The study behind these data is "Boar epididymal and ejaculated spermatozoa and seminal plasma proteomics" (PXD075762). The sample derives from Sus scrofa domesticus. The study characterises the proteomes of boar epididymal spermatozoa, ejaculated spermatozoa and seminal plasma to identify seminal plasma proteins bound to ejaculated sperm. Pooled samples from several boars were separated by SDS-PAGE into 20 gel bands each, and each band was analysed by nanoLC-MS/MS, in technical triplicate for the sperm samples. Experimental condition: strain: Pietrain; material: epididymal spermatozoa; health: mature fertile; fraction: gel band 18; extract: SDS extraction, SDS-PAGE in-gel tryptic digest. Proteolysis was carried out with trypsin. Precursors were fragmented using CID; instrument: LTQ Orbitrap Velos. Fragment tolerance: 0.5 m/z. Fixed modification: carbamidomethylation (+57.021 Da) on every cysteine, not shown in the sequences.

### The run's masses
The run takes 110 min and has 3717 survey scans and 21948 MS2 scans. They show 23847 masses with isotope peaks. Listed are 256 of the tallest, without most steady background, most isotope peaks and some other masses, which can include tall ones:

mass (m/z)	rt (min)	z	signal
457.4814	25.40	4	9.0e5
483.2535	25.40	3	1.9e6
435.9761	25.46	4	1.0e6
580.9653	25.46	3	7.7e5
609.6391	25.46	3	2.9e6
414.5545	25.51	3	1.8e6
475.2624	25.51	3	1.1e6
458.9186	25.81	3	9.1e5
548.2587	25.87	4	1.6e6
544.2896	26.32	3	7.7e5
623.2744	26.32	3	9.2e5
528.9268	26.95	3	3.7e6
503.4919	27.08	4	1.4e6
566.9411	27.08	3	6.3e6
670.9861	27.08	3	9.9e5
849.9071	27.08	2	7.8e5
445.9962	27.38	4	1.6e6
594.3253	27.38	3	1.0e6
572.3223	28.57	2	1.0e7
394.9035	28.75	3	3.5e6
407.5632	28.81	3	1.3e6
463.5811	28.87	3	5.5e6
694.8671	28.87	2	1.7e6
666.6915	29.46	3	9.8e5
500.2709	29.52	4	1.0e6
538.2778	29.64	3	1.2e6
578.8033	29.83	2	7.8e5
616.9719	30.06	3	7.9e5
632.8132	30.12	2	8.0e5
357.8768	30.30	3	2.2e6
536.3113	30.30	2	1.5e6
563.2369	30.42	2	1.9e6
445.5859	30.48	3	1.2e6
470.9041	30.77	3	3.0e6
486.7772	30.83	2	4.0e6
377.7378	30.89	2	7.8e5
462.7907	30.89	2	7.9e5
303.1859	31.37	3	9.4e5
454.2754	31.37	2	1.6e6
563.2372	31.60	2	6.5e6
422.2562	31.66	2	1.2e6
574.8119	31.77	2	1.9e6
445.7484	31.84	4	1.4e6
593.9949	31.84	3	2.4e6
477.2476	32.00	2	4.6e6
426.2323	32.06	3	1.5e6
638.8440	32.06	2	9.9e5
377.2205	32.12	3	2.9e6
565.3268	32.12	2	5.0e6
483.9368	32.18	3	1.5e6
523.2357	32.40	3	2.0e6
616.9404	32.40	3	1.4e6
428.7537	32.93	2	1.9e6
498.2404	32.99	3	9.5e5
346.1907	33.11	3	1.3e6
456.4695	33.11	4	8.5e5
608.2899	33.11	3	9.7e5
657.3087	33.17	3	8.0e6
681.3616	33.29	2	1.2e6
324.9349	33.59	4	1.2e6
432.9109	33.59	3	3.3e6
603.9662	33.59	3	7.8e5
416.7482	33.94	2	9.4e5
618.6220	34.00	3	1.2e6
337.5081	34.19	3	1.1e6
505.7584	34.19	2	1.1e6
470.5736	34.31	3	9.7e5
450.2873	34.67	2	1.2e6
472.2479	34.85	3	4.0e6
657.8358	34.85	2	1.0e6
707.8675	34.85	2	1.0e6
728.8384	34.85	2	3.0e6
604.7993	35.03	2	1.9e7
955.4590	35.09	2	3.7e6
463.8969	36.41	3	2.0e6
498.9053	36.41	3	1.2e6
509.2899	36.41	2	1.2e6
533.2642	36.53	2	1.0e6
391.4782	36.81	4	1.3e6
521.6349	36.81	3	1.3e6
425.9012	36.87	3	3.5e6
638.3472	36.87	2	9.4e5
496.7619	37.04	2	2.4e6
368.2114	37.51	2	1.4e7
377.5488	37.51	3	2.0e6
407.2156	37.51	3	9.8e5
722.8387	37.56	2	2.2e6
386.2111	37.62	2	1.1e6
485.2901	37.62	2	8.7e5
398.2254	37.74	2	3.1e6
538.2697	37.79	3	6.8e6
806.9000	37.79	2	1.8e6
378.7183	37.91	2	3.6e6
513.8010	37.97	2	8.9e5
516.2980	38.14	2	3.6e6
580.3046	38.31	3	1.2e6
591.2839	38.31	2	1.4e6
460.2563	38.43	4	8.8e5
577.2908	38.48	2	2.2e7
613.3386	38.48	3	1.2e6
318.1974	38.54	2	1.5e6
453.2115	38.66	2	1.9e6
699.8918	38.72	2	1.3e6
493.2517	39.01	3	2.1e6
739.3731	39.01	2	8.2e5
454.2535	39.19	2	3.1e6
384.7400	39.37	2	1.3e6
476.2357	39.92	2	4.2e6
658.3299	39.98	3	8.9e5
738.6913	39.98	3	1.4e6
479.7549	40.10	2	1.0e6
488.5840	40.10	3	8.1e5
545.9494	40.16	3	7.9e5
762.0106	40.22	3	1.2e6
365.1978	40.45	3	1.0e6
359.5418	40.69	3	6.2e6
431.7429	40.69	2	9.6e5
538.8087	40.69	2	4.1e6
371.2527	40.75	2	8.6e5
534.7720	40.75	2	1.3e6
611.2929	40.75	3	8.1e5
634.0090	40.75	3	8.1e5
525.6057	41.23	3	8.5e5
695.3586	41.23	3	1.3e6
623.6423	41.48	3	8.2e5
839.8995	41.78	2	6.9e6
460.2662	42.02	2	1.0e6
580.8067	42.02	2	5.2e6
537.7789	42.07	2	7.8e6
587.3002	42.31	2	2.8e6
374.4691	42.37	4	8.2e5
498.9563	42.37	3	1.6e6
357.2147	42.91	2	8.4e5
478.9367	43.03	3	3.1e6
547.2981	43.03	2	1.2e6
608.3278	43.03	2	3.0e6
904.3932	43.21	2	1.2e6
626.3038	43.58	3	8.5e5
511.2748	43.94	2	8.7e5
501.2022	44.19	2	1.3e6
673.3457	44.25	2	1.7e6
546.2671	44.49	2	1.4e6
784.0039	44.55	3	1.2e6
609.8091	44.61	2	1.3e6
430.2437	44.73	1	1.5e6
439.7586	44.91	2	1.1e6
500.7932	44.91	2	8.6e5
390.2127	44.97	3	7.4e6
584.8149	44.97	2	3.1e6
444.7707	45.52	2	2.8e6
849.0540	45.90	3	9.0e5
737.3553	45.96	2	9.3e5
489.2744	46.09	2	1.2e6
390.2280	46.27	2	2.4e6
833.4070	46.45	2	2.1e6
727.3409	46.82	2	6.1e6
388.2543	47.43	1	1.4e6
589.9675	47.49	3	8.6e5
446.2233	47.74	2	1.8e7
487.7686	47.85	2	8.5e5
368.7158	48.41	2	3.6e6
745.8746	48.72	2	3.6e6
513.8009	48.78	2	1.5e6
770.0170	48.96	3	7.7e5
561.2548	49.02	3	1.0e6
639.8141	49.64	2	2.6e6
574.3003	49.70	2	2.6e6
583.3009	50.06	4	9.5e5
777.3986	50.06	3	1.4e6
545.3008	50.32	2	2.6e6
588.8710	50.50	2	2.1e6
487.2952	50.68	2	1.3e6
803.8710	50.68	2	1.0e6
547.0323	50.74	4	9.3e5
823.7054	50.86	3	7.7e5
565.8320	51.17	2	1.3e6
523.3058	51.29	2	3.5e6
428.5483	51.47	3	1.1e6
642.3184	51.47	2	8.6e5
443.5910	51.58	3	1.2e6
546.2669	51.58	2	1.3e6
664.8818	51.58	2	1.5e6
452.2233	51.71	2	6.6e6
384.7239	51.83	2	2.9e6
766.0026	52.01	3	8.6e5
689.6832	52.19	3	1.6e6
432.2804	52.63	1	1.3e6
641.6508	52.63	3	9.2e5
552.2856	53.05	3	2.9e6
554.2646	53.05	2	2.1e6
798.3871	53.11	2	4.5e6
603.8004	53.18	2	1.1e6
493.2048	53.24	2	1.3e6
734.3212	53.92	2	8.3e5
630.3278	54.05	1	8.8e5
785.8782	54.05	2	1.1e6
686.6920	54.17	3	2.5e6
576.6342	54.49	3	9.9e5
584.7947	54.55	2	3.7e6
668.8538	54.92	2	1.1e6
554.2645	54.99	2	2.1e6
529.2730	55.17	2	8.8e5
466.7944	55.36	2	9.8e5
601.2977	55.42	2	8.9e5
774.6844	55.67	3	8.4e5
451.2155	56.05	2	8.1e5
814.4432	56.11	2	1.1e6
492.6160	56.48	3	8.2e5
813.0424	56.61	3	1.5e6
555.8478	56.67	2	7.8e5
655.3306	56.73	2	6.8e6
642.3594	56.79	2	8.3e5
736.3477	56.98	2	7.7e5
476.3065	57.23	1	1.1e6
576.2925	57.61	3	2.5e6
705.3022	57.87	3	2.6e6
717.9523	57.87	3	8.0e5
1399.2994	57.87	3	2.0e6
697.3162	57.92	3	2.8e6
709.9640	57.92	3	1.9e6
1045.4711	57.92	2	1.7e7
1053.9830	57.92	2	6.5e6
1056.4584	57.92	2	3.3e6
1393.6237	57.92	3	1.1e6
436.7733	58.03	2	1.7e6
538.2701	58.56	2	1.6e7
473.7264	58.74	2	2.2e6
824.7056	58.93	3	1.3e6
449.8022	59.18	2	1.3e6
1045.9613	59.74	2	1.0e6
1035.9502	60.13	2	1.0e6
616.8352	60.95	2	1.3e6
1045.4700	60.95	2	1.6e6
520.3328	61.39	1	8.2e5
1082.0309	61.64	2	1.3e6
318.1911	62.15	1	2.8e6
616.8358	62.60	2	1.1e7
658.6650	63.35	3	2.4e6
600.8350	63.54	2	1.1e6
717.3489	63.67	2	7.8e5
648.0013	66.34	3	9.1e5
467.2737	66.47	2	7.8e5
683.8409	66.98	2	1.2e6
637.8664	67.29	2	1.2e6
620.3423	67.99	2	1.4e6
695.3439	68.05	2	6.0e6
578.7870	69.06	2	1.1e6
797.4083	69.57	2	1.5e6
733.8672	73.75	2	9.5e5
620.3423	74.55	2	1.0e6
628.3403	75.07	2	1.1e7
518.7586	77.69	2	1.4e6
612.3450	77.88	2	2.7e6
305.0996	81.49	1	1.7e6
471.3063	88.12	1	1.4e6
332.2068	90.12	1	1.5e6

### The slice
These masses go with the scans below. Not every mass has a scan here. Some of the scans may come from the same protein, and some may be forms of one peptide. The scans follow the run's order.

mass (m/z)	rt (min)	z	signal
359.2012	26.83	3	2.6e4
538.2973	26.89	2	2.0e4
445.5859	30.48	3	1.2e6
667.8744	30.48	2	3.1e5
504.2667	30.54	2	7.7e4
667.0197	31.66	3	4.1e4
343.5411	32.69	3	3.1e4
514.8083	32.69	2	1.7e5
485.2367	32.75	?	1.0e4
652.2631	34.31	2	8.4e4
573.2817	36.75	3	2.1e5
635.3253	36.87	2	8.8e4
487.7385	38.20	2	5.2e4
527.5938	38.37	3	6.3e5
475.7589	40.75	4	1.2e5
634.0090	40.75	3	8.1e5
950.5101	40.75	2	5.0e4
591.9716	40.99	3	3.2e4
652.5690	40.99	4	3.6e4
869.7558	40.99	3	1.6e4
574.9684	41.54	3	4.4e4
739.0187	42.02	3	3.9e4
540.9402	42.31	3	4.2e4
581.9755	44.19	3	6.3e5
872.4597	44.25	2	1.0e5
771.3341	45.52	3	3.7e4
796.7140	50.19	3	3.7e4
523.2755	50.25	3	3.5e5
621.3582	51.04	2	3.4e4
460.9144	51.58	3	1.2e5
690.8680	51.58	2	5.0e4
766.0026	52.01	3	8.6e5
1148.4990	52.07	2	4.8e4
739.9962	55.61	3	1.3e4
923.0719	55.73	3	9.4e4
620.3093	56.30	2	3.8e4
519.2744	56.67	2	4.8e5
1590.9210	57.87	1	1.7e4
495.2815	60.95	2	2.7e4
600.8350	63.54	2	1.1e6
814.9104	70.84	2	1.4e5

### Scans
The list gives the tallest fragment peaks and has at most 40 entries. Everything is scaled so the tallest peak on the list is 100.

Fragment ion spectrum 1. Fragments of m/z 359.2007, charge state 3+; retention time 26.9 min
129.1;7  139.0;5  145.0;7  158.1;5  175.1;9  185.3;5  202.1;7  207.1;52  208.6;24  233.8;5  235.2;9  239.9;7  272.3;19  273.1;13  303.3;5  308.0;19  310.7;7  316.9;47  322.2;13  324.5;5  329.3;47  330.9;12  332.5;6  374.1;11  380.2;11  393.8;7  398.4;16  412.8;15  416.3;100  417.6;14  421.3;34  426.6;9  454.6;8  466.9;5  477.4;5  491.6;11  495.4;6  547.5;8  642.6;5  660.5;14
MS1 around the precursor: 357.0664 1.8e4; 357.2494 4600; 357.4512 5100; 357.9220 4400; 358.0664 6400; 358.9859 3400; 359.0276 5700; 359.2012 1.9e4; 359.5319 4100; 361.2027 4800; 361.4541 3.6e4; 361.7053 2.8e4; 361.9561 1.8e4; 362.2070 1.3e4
Likeliest peptide: SFKPSLSGPR
Assignment confidence: very high
Source protein: Stabilizer of axonemal microtubules 1 (A0A8D1TH90)
Fragment matches: 158.1 y1-17, 175.1 y1, 207.1 a2, 208.6 y4^2+, 235.2 b2, 272.3 y2, 329.3 y3, 330.9 b6^2+, 374.1 b7^2+, 398.4 y4-18, 416.3 y4, 421.3 y8^2+, 547.5 b5, 660.5 b6

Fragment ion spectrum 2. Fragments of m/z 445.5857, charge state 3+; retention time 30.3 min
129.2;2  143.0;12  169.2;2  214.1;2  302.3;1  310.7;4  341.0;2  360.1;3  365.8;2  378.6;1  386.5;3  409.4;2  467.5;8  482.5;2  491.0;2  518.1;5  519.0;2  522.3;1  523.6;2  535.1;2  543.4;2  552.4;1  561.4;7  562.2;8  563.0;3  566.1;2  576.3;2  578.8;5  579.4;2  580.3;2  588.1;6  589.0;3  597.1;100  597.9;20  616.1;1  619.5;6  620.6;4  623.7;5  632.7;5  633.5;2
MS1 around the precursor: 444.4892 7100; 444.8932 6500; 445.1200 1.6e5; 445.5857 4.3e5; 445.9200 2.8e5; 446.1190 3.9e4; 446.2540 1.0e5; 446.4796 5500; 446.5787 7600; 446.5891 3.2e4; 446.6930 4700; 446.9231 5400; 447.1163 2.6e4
Likeliest peptide: AAASTSVKPIFSR
Assignment confidence: very high
Source protein: NADH dehydrogenase [ubiquinone] 1 alpha subcomplex subunit 6 (A0A8D1W6V0)
Fragment matches: 143.0 b2, 214.1 b3, 467.5 y8^2+, 518.1 y9^2+, 561.4 y10^2+, 597.1 y11^2+, 619.5 y5

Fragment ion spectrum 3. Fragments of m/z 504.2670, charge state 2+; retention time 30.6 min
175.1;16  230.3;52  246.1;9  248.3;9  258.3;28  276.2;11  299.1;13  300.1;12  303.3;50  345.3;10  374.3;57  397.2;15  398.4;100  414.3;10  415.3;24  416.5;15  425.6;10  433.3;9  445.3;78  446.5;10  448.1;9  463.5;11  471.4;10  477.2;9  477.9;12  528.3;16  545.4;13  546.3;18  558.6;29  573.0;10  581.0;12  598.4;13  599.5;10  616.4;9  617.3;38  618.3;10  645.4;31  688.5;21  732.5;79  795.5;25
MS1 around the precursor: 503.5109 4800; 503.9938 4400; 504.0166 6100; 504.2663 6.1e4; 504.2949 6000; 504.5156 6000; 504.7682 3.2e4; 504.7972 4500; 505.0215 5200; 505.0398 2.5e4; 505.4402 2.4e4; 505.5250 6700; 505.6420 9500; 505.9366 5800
Likeliest peptide: QFSSLAAGAR
Assignment confidence: very high
Source protein: Adenylate kinase 8 (AK8, A0A4X1T4U3)
Fragment matches: 175.1 y1, 248.3 a2, 258.3 b2-18, 276.2 b2, 303.3 y3, 374.3 y4, 433.3 b4-17, 445.3 y5, 446.5 y5 13C, 545.4 b5-18, 546.3 b5-17, 616.4 b6-18, 617.3 b6-17, 618.3 b6-17 13C, 645.4 y7, 688.5 b7-17, 732.5 y8

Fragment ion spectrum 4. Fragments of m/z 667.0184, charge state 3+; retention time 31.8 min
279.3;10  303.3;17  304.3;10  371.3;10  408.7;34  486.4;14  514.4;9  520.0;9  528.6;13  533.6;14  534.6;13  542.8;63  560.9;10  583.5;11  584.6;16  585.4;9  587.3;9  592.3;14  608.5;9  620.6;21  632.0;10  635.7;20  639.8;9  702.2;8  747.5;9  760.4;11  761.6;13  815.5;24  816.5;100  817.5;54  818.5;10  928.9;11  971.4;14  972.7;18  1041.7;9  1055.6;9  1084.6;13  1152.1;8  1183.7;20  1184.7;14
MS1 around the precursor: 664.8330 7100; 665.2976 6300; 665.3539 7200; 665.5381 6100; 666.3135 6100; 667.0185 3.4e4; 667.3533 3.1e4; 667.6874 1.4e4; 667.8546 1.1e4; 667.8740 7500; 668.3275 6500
Likeliest peptide: AASGTKEDPNLVPSITN[+0.9840]KR
Assignment confidence: moderate
Source protein: Cytochrome c oxidase subunit 5B, mitochondrial (COX5B, Q5S3G4), if the peptide is right
Fragment matches: 303.3 y2, 486.4 b10^2+, 542.8 b11^2+, 583.5 b12-18^2+, 592.3 b12^2+, 620.6 y11^2+, 632.0 b13-18^2+, 760.4 b8, 816.5 y7, 817.5 y7 13C, 928.9 y17^2+, 971.4 b10, 1084.6 b11, 1183.7 b12, 1184.7 b12 13C

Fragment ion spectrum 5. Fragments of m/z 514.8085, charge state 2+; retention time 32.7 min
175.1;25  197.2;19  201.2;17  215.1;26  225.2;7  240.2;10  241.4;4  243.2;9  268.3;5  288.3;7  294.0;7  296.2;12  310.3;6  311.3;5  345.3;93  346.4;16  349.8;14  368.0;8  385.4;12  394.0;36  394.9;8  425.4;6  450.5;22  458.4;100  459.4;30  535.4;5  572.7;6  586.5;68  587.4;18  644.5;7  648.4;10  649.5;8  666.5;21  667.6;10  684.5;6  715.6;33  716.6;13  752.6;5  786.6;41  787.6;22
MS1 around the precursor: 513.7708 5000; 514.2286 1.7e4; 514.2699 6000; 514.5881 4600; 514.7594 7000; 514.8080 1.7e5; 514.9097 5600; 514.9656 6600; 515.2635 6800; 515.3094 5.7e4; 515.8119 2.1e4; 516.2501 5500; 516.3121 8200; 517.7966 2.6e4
Likeliest peptide: EIAEKLGLR
Assignment confidence: very high
Source protein: NADH dehydrogenase [ubiquinone] 1 alpha subcomplex subunit 10, mitochondrial (A0A8D0R3W6)
Fragment matches: 175.1 y1, 215.1 a2, 225.2 b2-18, 243.2 b2, 288.3 y2, 294.0 y5^2+, 296.2 b3-18, 345.3 y3, 394.0 y7^2+, 425.4 b4-18, 450.5 y8^2+, 458.4 y4, 459.4 y4 13C, 586.5 y5, 587.4 y5 13C, 666.5 b6-18, 667.6 b6-18 13C, 684.5 b6, 715.6 y6, 716.6 y6 13C, 786.6 y7, 787.6 y7 13C

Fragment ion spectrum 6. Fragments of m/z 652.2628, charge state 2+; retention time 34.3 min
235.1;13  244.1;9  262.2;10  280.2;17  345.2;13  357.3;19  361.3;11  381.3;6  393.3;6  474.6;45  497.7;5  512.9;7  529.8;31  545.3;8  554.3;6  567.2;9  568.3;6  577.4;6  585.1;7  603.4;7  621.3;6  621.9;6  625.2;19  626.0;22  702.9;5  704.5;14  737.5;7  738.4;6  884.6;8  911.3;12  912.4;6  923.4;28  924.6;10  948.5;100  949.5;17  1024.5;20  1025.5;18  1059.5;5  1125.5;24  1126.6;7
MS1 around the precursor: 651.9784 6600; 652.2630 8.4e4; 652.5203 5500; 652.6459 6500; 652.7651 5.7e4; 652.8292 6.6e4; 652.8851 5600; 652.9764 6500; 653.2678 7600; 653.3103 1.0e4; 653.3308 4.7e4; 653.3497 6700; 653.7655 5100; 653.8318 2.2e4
Likeliest peptide: HPSAPSCWTTC
Assignment confidence: very high
Source protein: Proteolipid protein 2 (A0A8D1NYW4)
Fragment matches: 235.1 b2, 280.2 y2, 381.3 y3, 393.3 b4, 512.9 b9^2+, 567.2 y4, 577.4 b6, 737.5 b7, 911.3 y7, 912.4 y7 13C, 923.4 b8, 924.6 b8 13C, 1024.5 b9, 1125.5 b10, 1126.6 b10 13C

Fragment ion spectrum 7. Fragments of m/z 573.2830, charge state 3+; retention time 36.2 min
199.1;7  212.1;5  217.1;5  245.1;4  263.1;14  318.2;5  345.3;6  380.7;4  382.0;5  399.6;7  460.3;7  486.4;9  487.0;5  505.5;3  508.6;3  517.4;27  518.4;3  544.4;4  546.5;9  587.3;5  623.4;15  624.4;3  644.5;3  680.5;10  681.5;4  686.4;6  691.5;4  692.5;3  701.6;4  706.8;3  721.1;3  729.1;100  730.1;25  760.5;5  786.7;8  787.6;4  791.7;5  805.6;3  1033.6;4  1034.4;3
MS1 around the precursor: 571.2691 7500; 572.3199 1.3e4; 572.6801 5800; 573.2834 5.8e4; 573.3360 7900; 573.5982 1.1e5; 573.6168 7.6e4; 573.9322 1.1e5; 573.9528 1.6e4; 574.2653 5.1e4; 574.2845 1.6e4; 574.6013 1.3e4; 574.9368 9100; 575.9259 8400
Likeliest peptide: QHSNSNM[+15.9949]VIM[+15.9949]LIGNK
Assignment confidence: very low
Source protein: RAB2A, member RAS oncogene family (RAB2A, A0A0B8RSC2), if the peptide is right
Fragment matches: 318.2 y3, 517.4 y9-17^2+, 544.4 y5, 644.5 b11^2+, 691.5 y6, 729.1 b13^2+, 786.7 b14^2+ or y14-18^2+, 1033.6 y9-17, 1034.4 y9-17 13C

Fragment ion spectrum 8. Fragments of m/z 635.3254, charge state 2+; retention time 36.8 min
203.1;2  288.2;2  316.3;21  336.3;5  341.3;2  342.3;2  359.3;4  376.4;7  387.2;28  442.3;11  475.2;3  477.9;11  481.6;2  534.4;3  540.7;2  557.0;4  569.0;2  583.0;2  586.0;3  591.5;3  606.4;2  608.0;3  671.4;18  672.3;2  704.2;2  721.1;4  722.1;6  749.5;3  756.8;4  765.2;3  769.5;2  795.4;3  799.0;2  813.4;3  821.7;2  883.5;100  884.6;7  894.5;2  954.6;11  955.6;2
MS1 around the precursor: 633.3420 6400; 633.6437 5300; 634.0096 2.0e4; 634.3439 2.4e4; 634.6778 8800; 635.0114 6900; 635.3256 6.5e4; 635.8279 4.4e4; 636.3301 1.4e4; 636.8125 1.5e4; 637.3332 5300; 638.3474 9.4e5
Likeliest peptide: SDIAPDPVVGGSR
Assignment confidence: very high
Source protein: Tetratricopeptide repeat protein 29 (TTC29, A0A4X1SH05)
Fragment matches: 203.1 b2, 288.2 a3, 316.3 b3, 336.3 y7^2+, 376.4 y4, 387.2 b4, 442.3 y9^2+, 475.2 y5, 477.9 y10^2+, 534.4 y11^2+, 671.4 y7, 672.3 y7 13C, 769.5 y8-17, 795.4 b8, 883.5 y9, 884.6 y9 13C, 894.5 b9, 954.6 y10, 955.6 y10 13C

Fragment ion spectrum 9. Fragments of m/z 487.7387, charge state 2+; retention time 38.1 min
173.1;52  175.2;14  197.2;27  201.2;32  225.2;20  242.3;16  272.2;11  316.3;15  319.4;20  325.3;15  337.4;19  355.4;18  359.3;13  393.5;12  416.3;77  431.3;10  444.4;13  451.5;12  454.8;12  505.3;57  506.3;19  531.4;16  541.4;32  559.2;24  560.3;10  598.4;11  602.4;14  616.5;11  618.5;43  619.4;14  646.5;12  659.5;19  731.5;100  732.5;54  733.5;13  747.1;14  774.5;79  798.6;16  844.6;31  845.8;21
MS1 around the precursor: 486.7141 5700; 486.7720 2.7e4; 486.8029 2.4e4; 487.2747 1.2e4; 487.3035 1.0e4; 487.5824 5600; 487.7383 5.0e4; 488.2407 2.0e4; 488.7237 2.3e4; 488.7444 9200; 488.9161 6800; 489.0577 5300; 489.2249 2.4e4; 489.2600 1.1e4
Likeliest peptide: SLDGWGSPR
Assignment confidence: very high
Source protein: Uncharacterized protein (LOC110255463, I3LVS2)
Fragment matches: 173.1 a2, 175.2 y1, 201.2 b2, 272.2 y2, 316.3 b3, 359.3 y3, 416.3 y4, 444.4 y8^2+, 541.4 b5-18, 598.4 b6-18, 602.4 y5, 616.5 b6, 659.5 y6, 774.5 y7

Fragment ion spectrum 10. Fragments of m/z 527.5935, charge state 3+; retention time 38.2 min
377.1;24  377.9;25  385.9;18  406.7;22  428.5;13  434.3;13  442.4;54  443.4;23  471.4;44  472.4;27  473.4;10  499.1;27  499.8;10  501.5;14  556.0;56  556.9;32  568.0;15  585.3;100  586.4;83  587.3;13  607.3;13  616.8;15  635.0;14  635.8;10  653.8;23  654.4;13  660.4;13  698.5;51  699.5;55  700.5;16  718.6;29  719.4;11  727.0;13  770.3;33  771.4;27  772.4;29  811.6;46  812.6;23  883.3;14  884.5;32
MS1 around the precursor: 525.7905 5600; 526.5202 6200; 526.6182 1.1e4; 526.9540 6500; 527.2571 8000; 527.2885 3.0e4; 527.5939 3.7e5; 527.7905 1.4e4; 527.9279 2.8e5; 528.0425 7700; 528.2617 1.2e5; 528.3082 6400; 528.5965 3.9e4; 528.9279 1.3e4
Likeliest peptide: no peptide assigned

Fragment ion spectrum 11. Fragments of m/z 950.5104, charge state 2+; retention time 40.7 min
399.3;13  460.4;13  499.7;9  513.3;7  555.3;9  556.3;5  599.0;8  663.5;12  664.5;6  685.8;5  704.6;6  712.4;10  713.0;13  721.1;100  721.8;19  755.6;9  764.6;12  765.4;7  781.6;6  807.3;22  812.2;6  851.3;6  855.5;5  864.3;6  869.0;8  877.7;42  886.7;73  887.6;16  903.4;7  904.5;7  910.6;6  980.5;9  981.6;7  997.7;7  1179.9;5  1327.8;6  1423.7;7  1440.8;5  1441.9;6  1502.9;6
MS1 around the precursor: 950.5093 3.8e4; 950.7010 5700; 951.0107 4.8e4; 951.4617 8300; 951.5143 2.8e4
Likeliest peptide: RIERELAEAQEDSILK
Assignment confidence: very high
Source protein: ATP synthase F(0) complex subunit e, mitochondrial (ATP5ME, Q9MYT8)
Fragment matches: 399.3 b3, 460.4 y4, 499.7 b8^2+, 555.3 b4, 599.0 b10^2+, 663.5 b11^2+, 704.6 y6, 721.1 b12^2+, 755.6 b13-18^2+, 764.6 b13^2+, 877.7 b15^2+, 903.4 y8, 980.5 b8-17, 981.6 b8-17 13C, 997.7 b8, 1327.8 y12-18, 1423.7 b12-17, 1440.8 b12

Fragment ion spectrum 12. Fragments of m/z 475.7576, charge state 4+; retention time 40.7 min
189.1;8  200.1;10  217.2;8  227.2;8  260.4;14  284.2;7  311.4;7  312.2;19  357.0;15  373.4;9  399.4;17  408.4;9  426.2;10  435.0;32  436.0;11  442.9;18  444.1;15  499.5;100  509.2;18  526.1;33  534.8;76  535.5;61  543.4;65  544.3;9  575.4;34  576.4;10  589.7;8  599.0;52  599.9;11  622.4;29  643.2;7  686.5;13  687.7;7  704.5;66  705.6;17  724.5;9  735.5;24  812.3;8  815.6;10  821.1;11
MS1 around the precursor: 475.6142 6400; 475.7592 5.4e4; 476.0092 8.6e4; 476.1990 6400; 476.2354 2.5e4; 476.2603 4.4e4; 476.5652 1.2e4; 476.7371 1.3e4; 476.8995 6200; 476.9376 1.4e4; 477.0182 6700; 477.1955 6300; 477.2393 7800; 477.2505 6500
The same neutral mass as scan 11, in a different charge state and at about the same time. Shared peaks include scan 11's b8^2+, b10^2+ and y6.
Likeliest peptide: RIERELAEAQEDSILK
Assignment confidence: very high
Source protein: ATP synthase F(0) complex subunit e, mitochondrial (ATP5ME, Q9MYT8)
Fragment matches: 260.4 y2, 373.4 y3, 399.4 b3 or b6^2+, 435.0 b7^2+, 442.9 b11^3+, 499.5 b8^2+, 526.1 b9-18^2+, 534.8 b9^2+, 575.4 y5, 576.4 y5 13C, 599.0 b10^2+, 686.5 y6-18, 687.7 y6-18 13C, 704.5 y6, 705.6 y6 13C, 812.3 b14-18^2+, 821.1 b14^2+

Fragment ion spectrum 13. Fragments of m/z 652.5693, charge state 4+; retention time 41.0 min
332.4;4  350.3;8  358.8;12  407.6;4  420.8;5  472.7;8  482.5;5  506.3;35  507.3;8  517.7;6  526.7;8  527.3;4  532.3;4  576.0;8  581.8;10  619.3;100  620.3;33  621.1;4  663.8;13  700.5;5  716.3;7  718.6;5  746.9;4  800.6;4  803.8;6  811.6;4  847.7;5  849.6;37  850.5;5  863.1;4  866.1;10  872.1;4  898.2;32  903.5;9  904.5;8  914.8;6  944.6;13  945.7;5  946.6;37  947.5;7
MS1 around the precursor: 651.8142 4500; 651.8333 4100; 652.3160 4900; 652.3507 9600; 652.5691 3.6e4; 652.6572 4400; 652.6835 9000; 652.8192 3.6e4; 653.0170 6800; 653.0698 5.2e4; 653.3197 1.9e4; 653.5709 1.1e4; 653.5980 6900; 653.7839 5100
Likeliest peptide: RSFDIPPPPM[+15.9949]DEKHPYYSSISK
Assignment confidence: high
Source protein: Phosphoglycerate mutase (PGAM2, B5KJG2)
Fragment matches: 358.8 b6^2+, 506.3 b4, 507.3 b4 13C, 581.8 b15-18^3+, 619.3 b5, 620.3 b5 13C, 663.8 y17^3+, 716.3 b6, 849.6 y14^2+, 898.2 y15^2+, 944.6 y8, 945.7 y8 13C, 946.6 y16^2+

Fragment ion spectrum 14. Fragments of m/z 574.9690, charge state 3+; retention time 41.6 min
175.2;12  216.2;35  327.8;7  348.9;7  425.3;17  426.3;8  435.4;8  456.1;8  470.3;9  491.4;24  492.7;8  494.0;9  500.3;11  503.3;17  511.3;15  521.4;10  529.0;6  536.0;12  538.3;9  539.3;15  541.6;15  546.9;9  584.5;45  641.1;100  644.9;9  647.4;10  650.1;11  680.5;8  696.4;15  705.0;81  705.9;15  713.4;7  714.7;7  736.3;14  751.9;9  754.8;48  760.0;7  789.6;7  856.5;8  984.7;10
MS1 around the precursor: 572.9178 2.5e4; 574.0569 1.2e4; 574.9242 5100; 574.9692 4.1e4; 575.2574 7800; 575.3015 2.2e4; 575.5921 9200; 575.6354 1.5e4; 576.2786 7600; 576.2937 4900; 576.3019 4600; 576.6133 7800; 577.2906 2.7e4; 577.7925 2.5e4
Likeliest peptide: TNVKLWGIDRDSYR
Assignment confidence: very high
Source protein: a variant or close relative of cAMP-dependent protein kinase type I-alpha regulatory subunit (PRKAR1A, P07802)
Fragment matches: 175.2 y1, 216.2 b2, 348.9 y5^2+, 425.3 y3, 470.3 y11^3+, 491.4 y8^2+, 538.3 b5-18, 539.3 b5-17, 541.6 y13^3+, 584.5 y9^2+, 641.1 y10^2+, 650.1 b11^2+, 696.4 y5, 705.0 y11^2+, 754.8 y12^2+

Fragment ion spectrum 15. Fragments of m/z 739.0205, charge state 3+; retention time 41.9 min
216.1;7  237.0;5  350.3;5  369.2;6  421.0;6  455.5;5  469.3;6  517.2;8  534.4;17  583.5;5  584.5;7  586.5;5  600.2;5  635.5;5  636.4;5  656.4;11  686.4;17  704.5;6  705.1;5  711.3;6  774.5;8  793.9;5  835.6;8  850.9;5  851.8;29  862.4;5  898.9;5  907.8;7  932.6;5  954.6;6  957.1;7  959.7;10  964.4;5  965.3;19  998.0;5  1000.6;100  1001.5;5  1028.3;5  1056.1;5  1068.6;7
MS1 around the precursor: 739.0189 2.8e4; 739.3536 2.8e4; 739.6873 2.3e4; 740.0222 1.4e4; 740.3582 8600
Likeliest peptide: SQANLDN[+0.9840]CPFPNQPDLQKK
Assignment confidence: moderate
Alternative assignments: SQAN[+0.9840]LDNCPFPNQPDLQKK [very low]; SQANLDNCPFPNQPDLQ[+0.9840]KK [very low]
Source protein: Cystatin C (CST3, A0A8D1FEU4)
Fragment matches for the leading candidate: 216.1 b2, 534.4 y9^2+, 656.4 y11^2+, 793.9 y13^2+, 851.8 y14^2+, 965.3 y16^2+, 1000.6 y17^2+

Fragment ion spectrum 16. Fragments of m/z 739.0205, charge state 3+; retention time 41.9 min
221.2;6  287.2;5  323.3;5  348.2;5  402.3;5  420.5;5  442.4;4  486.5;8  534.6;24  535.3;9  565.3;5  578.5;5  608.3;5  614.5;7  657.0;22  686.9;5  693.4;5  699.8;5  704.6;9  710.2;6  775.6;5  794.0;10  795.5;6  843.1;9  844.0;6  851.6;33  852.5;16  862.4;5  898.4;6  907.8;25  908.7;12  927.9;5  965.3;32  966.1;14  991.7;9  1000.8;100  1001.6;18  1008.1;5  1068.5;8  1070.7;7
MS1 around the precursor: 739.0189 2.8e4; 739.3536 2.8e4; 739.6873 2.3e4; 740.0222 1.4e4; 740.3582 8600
Likeliest peptide: SQANLDNCPFPN[+0.9840]QPDLQKK
Assignment confidence: low
Alternative assignments: SQANLDNCPFPNQ[+0.9840]PDLQKK [very low]; SQANLDNCPFPNQPDLQ[+0.9840]KK [very low]
Source protein: Cystatin C (CST3, A0A8D1FEU4)
Fragment matches for the leading candidate: 287.2 b3, 486.5 y8^2+, 534.6 y9^2+, 565.3 b10-18^2+, 608.3 y10^2+, 657.0 y11^2+, 794.0 y13^2+, 851.6 y14^2+, 907.8 y15^2+, 965.3 y16^2+, 991.7 y17-18^2+, 1000.8 y17^2+, 1068.5 y9

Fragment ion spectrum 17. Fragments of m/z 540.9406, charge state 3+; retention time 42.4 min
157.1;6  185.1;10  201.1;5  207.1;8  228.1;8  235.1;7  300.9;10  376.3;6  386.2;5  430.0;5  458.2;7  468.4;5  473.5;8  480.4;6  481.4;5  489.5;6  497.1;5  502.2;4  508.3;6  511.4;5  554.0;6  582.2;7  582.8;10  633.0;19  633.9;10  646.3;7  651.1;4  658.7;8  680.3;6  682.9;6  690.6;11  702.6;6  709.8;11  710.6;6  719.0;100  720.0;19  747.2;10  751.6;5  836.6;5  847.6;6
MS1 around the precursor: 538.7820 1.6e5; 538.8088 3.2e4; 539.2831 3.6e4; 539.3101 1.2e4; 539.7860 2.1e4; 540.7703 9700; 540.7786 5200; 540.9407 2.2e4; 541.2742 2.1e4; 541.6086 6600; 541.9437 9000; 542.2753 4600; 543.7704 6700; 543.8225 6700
Likeliest peptide: ALGDTGFM[+15.9949]PPDKISR
Assignment confidence: high
Source protein: Serine/threonine-protein phosphatase PGAM5, mitochondrial (PGAM5, A0A286ZVG1)
Fragment matches: 185.1 b2, 458.2 b5, 480.4 y8^2+, 497.1 b6-18, 502.2 b10^2+, 554.0 y9^2+, 582.8 y10^2+, 633.0 y11^2+, 680.3 b13^2+, 690.6 y12^2+, 709.8 y13-18^2+, 719.0 y13^2+

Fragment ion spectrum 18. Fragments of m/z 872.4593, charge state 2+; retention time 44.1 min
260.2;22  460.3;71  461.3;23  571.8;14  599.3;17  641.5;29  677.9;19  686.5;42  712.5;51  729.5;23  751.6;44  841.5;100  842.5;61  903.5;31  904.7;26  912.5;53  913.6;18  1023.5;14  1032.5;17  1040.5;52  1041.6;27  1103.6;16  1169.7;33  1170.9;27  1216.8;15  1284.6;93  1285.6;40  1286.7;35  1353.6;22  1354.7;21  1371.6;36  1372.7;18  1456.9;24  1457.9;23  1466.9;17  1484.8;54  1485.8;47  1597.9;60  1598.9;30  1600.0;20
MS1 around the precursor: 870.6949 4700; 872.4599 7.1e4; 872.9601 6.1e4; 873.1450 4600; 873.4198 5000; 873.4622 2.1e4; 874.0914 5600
Against scan 11, this peptide measures about 156.10 Da lighter. The peaks in common include that scan's y4 and y8. Shifted by that mass, divided by the ion's charge: scan 11's b8 to 841.5 (b7 here), b12 to 1284.6 (b11 here), b13^2+ to 686.5 (b12^2+ here).
Likeliest peptide: IERELAEAQEDSILK
Assignment confidence: very high
Source protein: ATP synthase F(0) complex subunit e, mitochondrial (ATP5ME, Q9MYT8)
Fragment matches: 260.2 y2, 460.3 y4, 461.3 y4 13C, 641.5 b5, 686.5 b12^2+, 712.5 b6, 751.6 y13^2+, 841.5 b7, 842.5 b7 13C, 903.5 y8, 912.5 b8, 913.6 b8 13C, 1023.5 b9-17, 1032.5 y9, 1040.5 b9, 1041.6 b9 13C, 1103.6 y10, 1169.7 b10, 1216.8 y11, 1284.6 b11, 1285.6 b11 13C, 1353.6 b12-18, 1354.7 b12-18 13C, 1371.6 b12, 1372.7 b12 13C, 1456.9 a13, 1484.8 b13, 1485.8 b13 13C, 1597.9 b14, 1598.9 b14 13C

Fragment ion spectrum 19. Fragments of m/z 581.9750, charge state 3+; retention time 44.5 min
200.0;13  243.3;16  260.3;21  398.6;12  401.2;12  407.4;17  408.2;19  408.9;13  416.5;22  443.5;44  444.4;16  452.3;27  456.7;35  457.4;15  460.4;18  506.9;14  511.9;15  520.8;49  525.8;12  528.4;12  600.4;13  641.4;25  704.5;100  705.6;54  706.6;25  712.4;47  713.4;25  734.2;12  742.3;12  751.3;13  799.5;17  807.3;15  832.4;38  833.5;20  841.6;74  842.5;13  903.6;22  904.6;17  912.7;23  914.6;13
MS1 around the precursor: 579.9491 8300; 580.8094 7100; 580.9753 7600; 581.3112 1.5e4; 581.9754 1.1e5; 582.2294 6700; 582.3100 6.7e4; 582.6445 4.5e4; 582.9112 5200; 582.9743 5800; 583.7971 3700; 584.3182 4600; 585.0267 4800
The same neutral mass as scan 18, in a different charge state and at about the same time. Recurring here: scan 18's b5, b6, b7, b8, y2, y4 and y8.
Likeliest peptide: IERELAEAQEDSILK
Assignment confidence: very high
Source protein: ATP synthase F(0) complex subunit e, mitochondrial (ATP5ME, Q9MYT8)
Fragment matches: 243.3 b2, 260.3 y2, 443.5 y8-18^2+ or y4-17, 452.3 y8^2+, 456.7 b8^2+, 460.4 y4, 511.9 b9-18^2+, 520.8 b9^2+, 528.4 b4, 641.4 b5, 704.5 y6, 705.6 y6 13C, 712.4 b6, 713.4 b6 13C, 734.2 b13-18^2+, 799.5 b14^2+, 832.4 y7, 833.5 y7 13C, 841.6 b7, 842.5 b7 13C, 903.6 y8, 912.7 b8

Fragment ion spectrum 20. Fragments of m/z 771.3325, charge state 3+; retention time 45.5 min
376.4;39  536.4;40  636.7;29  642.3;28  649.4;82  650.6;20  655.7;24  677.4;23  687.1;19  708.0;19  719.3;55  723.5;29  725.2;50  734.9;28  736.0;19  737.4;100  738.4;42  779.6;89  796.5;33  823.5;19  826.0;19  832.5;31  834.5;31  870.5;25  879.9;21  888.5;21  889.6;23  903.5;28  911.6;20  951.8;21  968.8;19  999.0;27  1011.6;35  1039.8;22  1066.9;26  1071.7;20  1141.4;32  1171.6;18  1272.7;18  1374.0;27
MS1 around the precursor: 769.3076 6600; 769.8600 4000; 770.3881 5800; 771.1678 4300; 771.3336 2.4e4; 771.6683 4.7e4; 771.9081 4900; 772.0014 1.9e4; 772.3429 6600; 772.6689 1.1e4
Likeliest peptide: HPSAPSCW[+15.9949]TTCTNFLCTQK
Assignment confidence: moderate
Source protein: Proteolipid protein 2 (A0A8D1NYW4), if the peptide is right
Fragment matches: 376.4 y3, 536.4 y4, 636.7 y10^2+, 642.3 b11-18^2+, 649.4 y5, 650.6 y5 13C, 737.4 b7, 738.4 b7 13C, 796.5 y6, 823.5 b14-18^2+, 832.5 b14^2+, 879.9 b15-18^2+, 968.8 b16^2+, 1011.6 y8, 1039.8 y17^2+, 1141.4 b10, 1171.6 y9, 1272.7 y10

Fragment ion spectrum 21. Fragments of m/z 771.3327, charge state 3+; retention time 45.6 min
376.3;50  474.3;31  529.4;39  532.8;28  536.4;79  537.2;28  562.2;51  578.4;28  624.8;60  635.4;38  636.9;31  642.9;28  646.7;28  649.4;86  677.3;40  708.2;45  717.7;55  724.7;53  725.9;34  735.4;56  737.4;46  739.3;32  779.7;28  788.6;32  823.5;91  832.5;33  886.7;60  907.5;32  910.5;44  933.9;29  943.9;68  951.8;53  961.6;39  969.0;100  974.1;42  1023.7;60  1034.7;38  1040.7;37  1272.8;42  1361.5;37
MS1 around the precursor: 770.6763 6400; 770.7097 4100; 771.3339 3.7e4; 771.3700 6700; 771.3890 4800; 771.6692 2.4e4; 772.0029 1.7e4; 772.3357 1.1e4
Likeliest peptide: HPSAPSCW[+15.9949]TTCTNFLCTQK
Assignment confidence: very low
Source protein: Proteolipid protein 2 (A0A8D1NYW4), if the peptide is right
Fragment matches: 376.3 y3, 536.4 y4, 537.2 y4 13C, 636.9 y10^2+, 649.4 y5, 737.4 b7, 779.7 y12-18^2+, 788.6 y12^2+, 832.5 b14^2+, 910.5 y7, 969.0 b16^2+, 1272.8 y10

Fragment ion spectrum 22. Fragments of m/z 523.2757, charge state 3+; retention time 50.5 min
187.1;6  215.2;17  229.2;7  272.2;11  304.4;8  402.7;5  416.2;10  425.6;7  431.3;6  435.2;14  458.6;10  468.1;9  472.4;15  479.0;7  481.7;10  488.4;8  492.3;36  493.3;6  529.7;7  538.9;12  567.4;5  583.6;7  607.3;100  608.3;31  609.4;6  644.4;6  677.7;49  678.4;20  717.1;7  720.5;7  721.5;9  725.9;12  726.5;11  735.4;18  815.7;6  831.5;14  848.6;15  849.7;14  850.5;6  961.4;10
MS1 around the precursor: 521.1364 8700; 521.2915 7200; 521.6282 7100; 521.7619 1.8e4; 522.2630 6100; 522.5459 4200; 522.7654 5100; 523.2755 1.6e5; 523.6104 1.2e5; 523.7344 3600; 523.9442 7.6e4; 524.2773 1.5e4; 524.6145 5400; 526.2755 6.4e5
Likeliest peptide: VDTSKGFLIDGYPR
Assignment confidence: very high
Source protein: Adenylate kinase isoenzyme 1 (AK1, P00571)
Fragment matches: 187.1 a2, 215.2 b2, 272.2 y2, 304.4 y5^2+, 416.2 b8-17^2+ or b8-18^2+, 435.2 y3, 472.4 b9-18^2+, 481.7 b9^2+ or y8-18^2+, 492.3 y4, 493.3 y4 13C, 529.7 b10-18^2+, 538.9 b10^2+, 567.4 b11^2+, 583.6 y10^2+, 607.3 y5, 608.3 y5 13C, 677.7 y12^2+, 720.5 y6, 725.9 y13-18^2+, 735.4 b7, 831.5 b8-17, 848.6 b8

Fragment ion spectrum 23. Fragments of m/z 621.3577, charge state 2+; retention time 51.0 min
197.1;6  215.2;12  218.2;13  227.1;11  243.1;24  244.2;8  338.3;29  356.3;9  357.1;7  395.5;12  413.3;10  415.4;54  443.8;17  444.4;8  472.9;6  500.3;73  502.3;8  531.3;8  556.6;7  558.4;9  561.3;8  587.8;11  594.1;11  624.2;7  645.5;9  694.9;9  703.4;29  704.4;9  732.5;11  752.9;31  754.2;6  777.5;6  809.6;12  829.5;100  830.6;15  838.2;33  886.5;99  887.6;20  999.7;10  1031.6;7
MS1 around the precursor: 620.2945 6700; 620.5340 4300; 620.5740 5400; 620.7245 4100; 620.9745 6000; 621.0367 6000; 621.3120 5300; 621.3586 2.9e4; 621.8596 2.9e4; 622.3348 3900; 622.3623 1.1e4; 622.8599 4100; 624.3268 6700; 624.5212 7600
Likeliest peptide: ELLGPSNSLIAK
Assignment confidence: very high
Source protein: Nucleoside diphosphate kinase homolog 5 (NME5, A0A4X1V592)
Fragment matches: 215.2 a2, 218.2 y2, 243.1 b2, 338.3 b3-18, 356.3 b3, 413.3 b4, 415.4 y8^2+, 443.8 y9^2+, 444.4 y4, 500.3 y10^2+, 531.3 y5, 645.5 y6, 732.5 y7, 829.5 y8, 830.6 y8 13C, 886.5 y9, 887.6 y9 13C, 999.7 y10

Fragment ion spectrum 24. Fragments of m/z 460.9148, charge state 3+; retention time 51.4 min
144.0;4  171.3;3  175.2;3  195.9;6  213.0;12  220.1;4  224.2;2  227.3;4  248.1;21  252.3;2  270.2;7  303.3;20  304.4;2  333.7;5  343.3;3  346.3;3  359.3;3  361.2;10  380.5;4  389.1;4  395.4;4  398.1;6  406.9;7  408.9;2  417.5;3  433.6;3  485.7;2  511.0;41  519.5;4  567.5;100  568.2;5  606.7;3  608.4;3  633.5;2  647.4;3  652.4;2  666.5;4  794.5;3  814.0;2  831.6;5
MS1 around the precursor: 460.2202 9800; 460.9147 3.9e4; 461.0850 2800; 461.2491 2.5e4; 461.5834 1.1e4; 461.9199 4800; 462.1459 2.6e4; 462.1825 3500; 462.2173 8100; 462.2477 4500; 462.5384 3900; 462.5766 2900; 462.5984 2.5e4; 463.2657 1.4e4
Likeliest peptide: SCLLLQFTDKR
Assignment confidence: very high
Source protein: RAB2A, member RAS oncogene family (RAB2A, A0A0B8RSC2)
Fragment matches: 175.2 y1, 220.1 a2, 248.1 b2, 303.3 y2, 333.7 y5^2+, 343.3 b3-18, 361.2 b3, 511.0 y8^2+, 567.5 y9^2+, 647.4 y10^2+, 666.5 y5, 794.5 y6

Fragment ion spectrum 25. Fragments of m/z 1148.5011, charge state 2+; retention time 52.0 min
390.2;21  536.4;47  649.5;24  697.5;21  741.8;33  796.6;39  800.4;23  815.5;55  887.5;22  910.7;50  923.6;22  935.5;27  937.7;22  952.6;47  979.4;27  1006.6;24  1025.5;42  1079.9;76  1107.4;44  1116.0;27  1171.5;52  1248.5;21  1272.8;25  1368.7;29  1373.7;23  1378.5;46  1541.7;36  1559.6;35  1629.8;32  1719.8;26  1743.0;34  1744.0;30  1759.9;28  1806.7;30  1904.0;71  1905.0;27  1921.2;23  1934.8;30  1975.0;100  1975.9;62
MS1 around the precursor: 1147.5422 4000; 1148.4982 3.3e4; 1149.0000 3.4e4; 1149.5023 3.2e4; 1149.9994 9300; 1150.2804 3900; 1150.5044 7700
Relative to scan 6, the neutral mass is about 992.48 Da heavier. The peaks in common include that scan's b8. Shifted by that mass: that scan's y2 to 1272.8 (y10 here), y3 to 1373.7 (y11 here), y4 to 1559.6 (y12 here), y7 to 1904.0 (y15 here).
Likeliest peptide: HPSAPSCWTTCTNFLCTQK
Assignment confidence: very high
Source protein: Proteolipid protein 2 (A0A8D1NYW4)
Fragment matches: 536.4 y4, 649.5 y5, 796.6 y6, 910.7 y7, 923.6 b8, 952.6 y15^2+, 1006.6 b9-18, 1171.5 y9, 1272.8 y10, 1368.7 b12-18, 1373.7 y11, 1559.6 y12, 1629.8 b14-18, 1719.8 y13, 1743.0 b15-18, 1744.0 b15-18 13C, 1806.7 y14, 1904.0 y15, 1905.0 y15 13C, 1921.2 b16, 1975.0 y16, 1975.9 y16 13C

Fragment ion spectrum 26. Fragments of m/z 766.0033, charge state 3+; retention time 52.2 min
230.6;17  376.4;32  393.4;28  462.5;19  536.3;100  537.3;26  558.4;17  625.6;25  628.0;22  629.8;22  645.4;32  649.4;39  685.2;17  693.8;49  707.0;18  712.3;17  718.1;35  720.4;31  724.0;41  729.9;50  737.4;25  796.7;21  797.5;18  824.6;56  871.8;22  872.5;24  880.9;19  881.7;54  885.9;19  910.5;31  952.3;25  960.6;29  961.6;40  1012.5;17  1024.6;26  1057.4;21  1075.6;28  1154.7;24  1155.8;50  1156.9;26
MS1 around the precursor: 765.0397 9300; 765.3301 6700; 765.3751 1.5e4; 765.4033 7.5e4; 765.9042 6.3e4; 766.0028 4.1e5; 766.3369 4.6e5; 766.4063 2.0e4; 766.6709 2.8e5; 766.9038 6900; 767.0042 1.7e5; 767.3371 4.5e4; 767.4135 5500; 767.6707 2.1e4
The same neutral mass as scan 25, in a different charge state and at about the same time. Recurring here: that scan's y4, y5 and y7.
Likeliest peptide: HPSAPSCWTTCTNFLCTQK
Assignment confidence: very high
Source protein: Proteolipid protein 2 (A0A8D1NYW4)
Fragment matches: 376.4 y3, 393.4 b4, 462.5 b8^2+, 536.3 y4, 537.3 y4 13C, 628.0 y10-18^2+, 649.4 y5, 693.8 b12^2+, 737.4 b7, 824.6 b14^2+, 880.9 b15^2+, 910.5 y7, 1024.6 b9, 1075.6 b18^2+

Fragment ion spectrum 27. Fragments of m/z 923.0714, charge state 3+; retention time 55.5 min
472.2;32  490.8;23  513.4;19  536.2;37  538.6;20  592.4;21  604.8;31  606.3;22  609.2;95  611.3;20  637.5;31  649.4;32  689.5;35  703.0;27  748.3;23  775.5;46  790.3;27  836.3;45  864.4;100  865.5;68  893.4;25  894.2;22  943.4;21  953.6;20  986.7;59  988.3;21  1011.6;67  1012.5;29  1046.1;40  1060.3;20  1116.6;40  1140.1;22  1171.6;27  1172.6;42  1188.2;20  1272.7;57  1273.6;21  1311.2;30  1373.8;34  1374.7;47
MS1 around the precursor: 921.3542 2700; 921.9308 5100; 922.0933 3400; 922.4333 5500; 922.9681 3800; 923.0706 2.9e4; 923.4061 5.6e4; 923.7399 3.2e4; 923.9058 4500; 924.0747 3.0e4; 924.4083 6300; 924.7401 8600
Against scan 26, the neutral mass is about 471.20 Da heavier. Shared peaks include that scan's y4 and y5. Moved by the same mass, divided by the ion's charge: scan 26's b4 to 864.4 (b8 here), b14^2+ to 1060.3 (b18^2+ here), b15^2+ to 1116.6 (b19^2+ here), b18^2+ to 1311.2 (b22^2+ here).
Likeliest peptide: [+42.0106]-ADSRHPSAPSCWTTCTNFLCTQK
Assignment confidence: very high
Source protein: Proteolipid protein 2 (A0A8D1NYW4)
Fragment matches: 472.2 b4, 536.2 y4, 592.4 b5-17, 604.8 b11^2+, 609.2 b5, 649.4 y5, 748.3 b13^2+, 775.5 b7-18, 790.3 b14-18^2+ or b14-17^2+, 864.4 b8, 865.5 b8 13C, 893.4 y7-17, 943.4 b9-18 or y15-18^2+, 986.7 b17^2+, 988.3 y16^2+, 1011.6 y8, 1012.5 y8 13C, 1060.3 b18^2+, 1116.6 b19^2+, 1171.6 y9, 1272.7 y10, 1273.6 y10 13C, 1311.2 b22^2+, 1373.8 y11

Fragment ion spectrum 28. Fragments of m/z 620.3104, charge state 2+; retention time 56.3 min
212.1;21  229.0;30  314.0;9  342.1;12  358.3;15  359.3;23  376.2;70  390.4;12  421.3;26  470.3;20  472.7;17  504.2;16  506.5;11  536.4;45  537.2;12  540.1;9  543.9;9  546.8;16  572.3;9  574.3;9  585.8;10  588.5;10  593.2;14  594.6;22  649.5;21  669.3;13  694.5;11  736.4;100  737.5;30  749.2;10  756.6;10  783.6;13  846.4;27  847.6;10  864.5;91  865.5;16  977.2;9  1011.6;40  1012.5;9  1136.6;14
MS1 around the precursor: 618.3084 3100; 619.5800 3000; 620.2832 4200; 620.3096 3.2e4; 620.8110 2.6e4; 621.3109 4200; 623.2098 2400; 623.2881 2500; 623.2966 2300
Likeliest peptide: NNFQSLDFVR
Assignment confidence: very high
Source protein: Tetratricopeptide repeat protein 29 (TTC29, A0A4X1SH05)
Fragment matches: 212.1 b2-17, 229.0 b2, 358.3 b3-18, 359.3 b3-17, 376.2 b3, 421.3 y3, 504.2 b4, 506.5 y8^2+, 536.4 y4, 537.2 y4 13C, 574.3 b5-17, 649.5 y5, 736.4 y6, 737.5 y6 13C, 864.5 y7, 865.5 y7 13C, 1011.6 y8, 1012.5 y8 13C

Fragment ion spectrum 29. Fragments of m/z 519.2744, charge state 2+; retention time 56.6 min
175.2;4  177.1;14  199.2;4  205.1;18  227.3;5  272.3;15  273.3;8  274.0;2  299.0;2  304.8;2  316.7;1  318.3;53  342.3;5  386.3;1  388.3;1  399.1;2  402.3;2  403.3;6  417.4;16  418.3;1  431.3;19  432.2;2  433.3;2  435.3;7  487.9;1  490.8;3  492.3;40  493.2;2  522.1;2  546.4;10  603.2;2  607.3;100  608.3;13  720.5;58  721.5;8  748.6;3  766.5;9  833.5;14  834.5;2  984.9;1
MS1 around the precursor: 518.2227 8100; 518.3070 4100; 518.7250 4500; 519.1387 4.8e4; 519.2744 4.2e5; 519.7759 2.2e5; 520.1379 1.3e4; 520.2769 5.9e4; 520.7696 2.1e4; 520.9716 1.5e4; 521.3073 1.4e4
Compared with scan 22, the neutral mass is about 530.27 Da lighter. Recurring here: scan 22's y2, y3, y4, y5 and y6. Moved by the same mass: scan 22's b7 to 205.1 (b2 here), b8 to 318.3 (b3 here).
Likeliest peptide: GFLIDGYPR
Assignment confidence: very high
Source protein: Adenylate kinase isoenzyme 1 (AK1, P00571)
Fragment matches: 175.2 y1, 177.1 a2, 205.1 b2, 272.3 y2, 318.3 b3, 403.3 a4, 417.4 y7^2+ or y3-18, 431.3 b4, 432.2 b4 13C, 435.3 y3, 490.8 y8^2+, 492.3 y4, 493.2 y4 13C, 546.4 b5, 607.3 y5, 608.3 y5 13C, 720.5 y6, 721.5 y6 13C, 748.6 b7-18, 766.5 b7, 833.5 y7, 834.5 y7 13C

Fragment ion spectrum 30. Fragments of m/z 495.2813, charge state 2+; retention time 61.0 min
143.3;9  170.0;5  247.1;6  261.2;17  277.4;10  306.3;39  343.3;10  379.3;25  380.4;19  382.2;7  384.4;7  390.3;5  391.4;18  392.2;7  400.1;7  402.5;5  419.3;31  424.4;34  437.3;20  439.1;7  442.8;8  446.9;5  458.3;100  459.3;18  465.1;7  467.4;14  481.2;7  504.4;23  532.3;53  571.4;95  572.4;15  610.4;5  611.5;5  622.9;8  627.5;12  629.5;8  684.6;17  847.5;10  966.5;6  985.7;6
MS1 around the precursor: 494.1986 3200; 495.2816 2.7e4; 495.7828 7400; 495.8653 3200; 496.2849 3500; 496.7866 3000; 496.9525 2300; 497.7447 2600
Likeliest peptide: AAYILPWR
Assignment confidence: very high
Source protein: Coiled-coil domain-containing protein 105 (A0A8D1WS69)
Fragment matches: 143.3 b2, 306.3 b3, 419.3 b4, 424.4 y6^2+, 458.3 y3, 459.3 y3 13C, 504.4 a5, 532.3 b5, 571.4 y4, 572.4 y4 13C, 629.5 b6, 684.6 y5, 847.5 y6

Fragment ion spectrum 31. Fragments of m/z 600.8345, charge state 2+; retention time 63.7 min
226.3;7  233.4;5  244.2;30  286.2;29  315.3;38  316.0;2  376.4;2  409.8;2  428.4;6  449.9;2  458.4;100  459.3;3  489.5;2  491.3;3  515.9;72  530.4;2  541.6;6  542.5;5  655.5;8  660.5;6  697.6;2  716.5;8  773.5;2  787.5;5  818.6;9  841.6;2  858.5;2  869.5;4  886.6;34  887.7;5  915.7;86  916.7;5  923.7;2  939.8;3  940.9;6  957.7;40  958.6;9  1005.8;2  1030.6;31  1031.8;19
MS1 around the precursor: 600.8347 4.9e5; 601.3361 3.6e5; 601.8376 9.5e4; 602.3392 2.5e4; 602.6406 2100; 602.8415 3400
Likeliest peptide: GLDPYNILAPK
Assignment confidence: very high
Source protein: Cytochrome c oxidase subunit 5B, mitochondrial (COX5B, Q5S3G4)
Fragment matches: 226.3 y2-18, 244.2 y2, 286.2 b3, 315.3 y3, 428.4 y4, 458.4 y8^2+, 515.9 y9^2+, 541.6 y5, 655.5 y6, 660.5 b6, 773.5 b7, 818.6 y7, 869.5 b8-17, 886.6 b8, 887.7 b8 13C, 915.7 y8, 916.7 y8 13C, 957.7 b9, 958.6 b9 13C, 1030.6 y9, 1031.8 y9 13C

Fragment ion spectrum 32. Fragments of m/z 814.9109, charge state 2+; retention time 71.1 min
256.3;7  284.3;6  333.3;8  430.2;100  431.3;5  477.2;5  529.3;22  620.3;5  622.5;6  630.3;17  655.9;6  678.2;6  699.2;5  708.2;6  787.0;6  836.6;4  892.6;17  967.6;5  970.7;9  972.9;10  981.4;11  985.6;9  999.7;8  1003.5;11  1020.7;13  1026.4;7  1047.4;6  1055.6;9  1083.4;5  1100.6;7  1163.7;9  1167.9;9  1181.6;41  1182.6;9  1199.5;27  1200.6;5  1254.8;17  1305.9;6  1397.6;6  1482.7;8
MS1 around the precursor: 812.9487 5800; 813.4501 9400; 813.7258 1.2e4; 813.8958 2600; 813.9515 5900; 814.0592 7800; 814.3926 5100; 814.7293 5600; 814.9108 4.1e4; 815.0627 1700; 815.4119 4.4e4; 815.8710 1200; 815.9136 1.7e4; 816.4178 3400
Likeliest peptide: TLCSFQVYTVPWK
Assignment confidence: very high
Source protein: Cystatin C (CST3, A0A8D1FEU4)
Fragment matches: 333.3 y2, 430.2 y3, 431.3 y3 13C, 529.3 y4, 630.3 y5, 708.2 y11^2+, 836.6 b7, 892.6 y7, 981.4 b8-18, 999.7 b8, 1003.5 y8-17, 1020.7 y8, 1100.6 b9, 1167.9 y9, 1181.6 b10-18, 1182.6 b10-18 13C, 1199.5 b10, 1200.6 b10 13C, 1254.8 y10, 1482.7 b12

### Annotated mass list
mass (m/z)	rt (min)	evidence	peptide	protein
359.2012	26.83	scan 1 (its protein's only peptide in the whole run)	SFKPSLSGPR	Stabilizer of axonemal microtubules 1 (A0A8D1TH90) (rests on one peptide)
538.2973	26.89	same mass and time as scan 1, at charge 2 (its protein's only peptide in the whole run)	SFKPSLSGPR	Stabilizer of axonemal microtubules 1 (A0A8D1TH90) (rests on one peptide)
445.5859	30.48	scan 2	AAASTSVKPIFSR	NADH dehydrogenase [ubiquinone] 1 alpha subcomplex subunit 6 (A0A8D1W6V0)
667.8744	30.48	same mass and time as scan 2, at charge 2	AAASTSVKPIFSR	NADH dehydrogenase [ubiquinone] 1 alpha subcomplex subunit 6 (A0A8D1W6V0)
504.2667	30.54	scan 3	QFSSLAAGAR	AK8
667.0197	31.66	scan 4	AASGTKEDPNLVPSITN[+0.9840]KR (uncertain)	COX5B, if the peptide is right
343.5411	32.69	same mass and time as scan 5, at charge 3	EIAEKLGLR	NADH dehydrogenase [ubiquinone] 1 alpha subcomplex subunit 10, mitochondrial (A0A8D0R3W6)
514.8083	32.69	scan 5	EIAEKLGLR	NADH dehydrogenase [ubiquinone] 1 alpha subcomplex subunit 10, mitochondrial (A0A8D0R3W6)
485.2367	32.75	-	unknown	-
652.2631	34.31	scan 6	HPSAPSCWTTC	Proteolipid protein 2 (A0A8D1NYW4)
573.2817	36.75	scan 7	QHSNSNM[+15.9949]VIM[+15.9949]LIGNK (only a guess)	RAB2A, if the peptide is right
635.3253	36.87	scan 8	SDIAPDPVVGGSR	TTC29
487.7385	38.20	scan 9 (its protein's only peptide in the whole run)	SLDGWGSPR	Uncharacterized protein (I3LVS2) (rests on one peptide)
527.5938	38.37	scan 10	unknown	-
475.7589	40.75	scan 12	RIERELAEAQEDSILK	ATP5ME
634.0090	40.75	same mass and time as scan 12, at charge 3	RIERELAEAQEDSILK	ATP5ME
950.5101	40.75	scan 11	RIERELAEAQEDSILK	ATP5ME
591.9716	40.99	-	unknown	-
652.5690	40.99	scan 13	RSFDIPPPPM[+15.9949]DEKHPYYSSISK	PGAM2
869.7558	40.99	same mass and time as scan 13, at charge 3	RSFDIPPPPM[+15.9949]DEKHPYYSSISK	PGAM2
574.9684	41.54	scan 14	TNVKLWGIDRDSYR	a variant or close relative of PRKAR1A
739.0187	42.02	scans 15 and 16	SQANLDN[+0.9840]CPFPNQPDLQKK (site uncertain)	CST3
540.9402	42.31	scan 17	ALGDTGFM[+15.9949]PPDKISR	PGAM5
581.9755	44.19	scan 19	IERELAEAQEDSILK	ATP5ME
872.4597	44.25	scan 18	IERELAEAQEDSILK	ATP5ME
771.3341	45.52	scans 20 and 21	HPSAPSCW[+15.9949]TTCTNFLCTQK (uncertain)	Proteolipid protein 2 (A0A8D1NYW4), if the peptide is right
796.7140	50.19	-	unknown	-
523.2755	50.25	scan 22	VDTSKGFLIDGYPR	AK1
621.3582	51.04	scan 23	ELLGPSNSLIAK	NME5
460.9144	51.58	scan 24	SCLLLQFTDKR	RAB2A
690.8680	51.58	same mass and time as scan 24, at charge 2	SCLLLQFTDKR	RAB2A
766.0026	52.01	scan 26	HPSAPSCWTTCTNFLCTQK	Proteolipid protein 2 (A0A8D1NYW4)
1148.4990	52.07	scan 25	HPSAPSCWTTCTNFLCTQK	Proteolipid protein 2 (A0A8D1NYW4)
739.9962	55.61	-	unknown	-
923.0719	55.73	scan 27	[+42.0106]-ADSRHPSAPSCWTTCTNFLCTQK	Proteolipid protein 2 (A0A8D1NYW4)
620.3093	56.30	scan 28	NNFQSLDFVR	TTC29
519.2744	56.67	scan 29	GFLIDGYPR	AK1
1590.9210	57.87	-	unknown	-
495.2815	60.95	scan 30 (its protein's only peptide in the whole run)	AAYILPWR	Coiled-coil domain-containing protein 105 (A0A8D1WS69) (rests on one peptide)
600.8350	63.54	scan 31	GLDPYNILAPK	COX5B
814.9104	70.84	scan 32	TLCSFQVYTVPWK	CST3

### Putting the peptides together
- Scans 6, 25, 26 and 27: 3 peptides of Proteolipid protein 2 (A0A8D1NYW4). These scans cover residues 2-24 of its 137 residues. Scans 20 and 21 may belong here too.
- Scans 8 and 28: 2 peptides of Tetratricopeptide repeat protein 29 (TTC29, A0A4X1SH05). These scans cover residues 346-355 and 435-447 of its 472 residues.
- Scans 11, 12, 18 and 19: 2 peptides of ATP synthase F(0) complex subunit e, mitochondrial (ATP5ME, Q9MYT8). These scans cover residues 56-71 of its 71 residues.
- Scans 15, 16 and 32: 2 peptides of Cystatin C (CST3, A0A8D1FEU4). These scans cover residues 151-182 of its 195 residues.
- Scans 22 and 29: 2 peptides of Adenylate kinase isoenzyme 1 (AK1, P00571). These scans cover residues 84-97 of its 194 residues.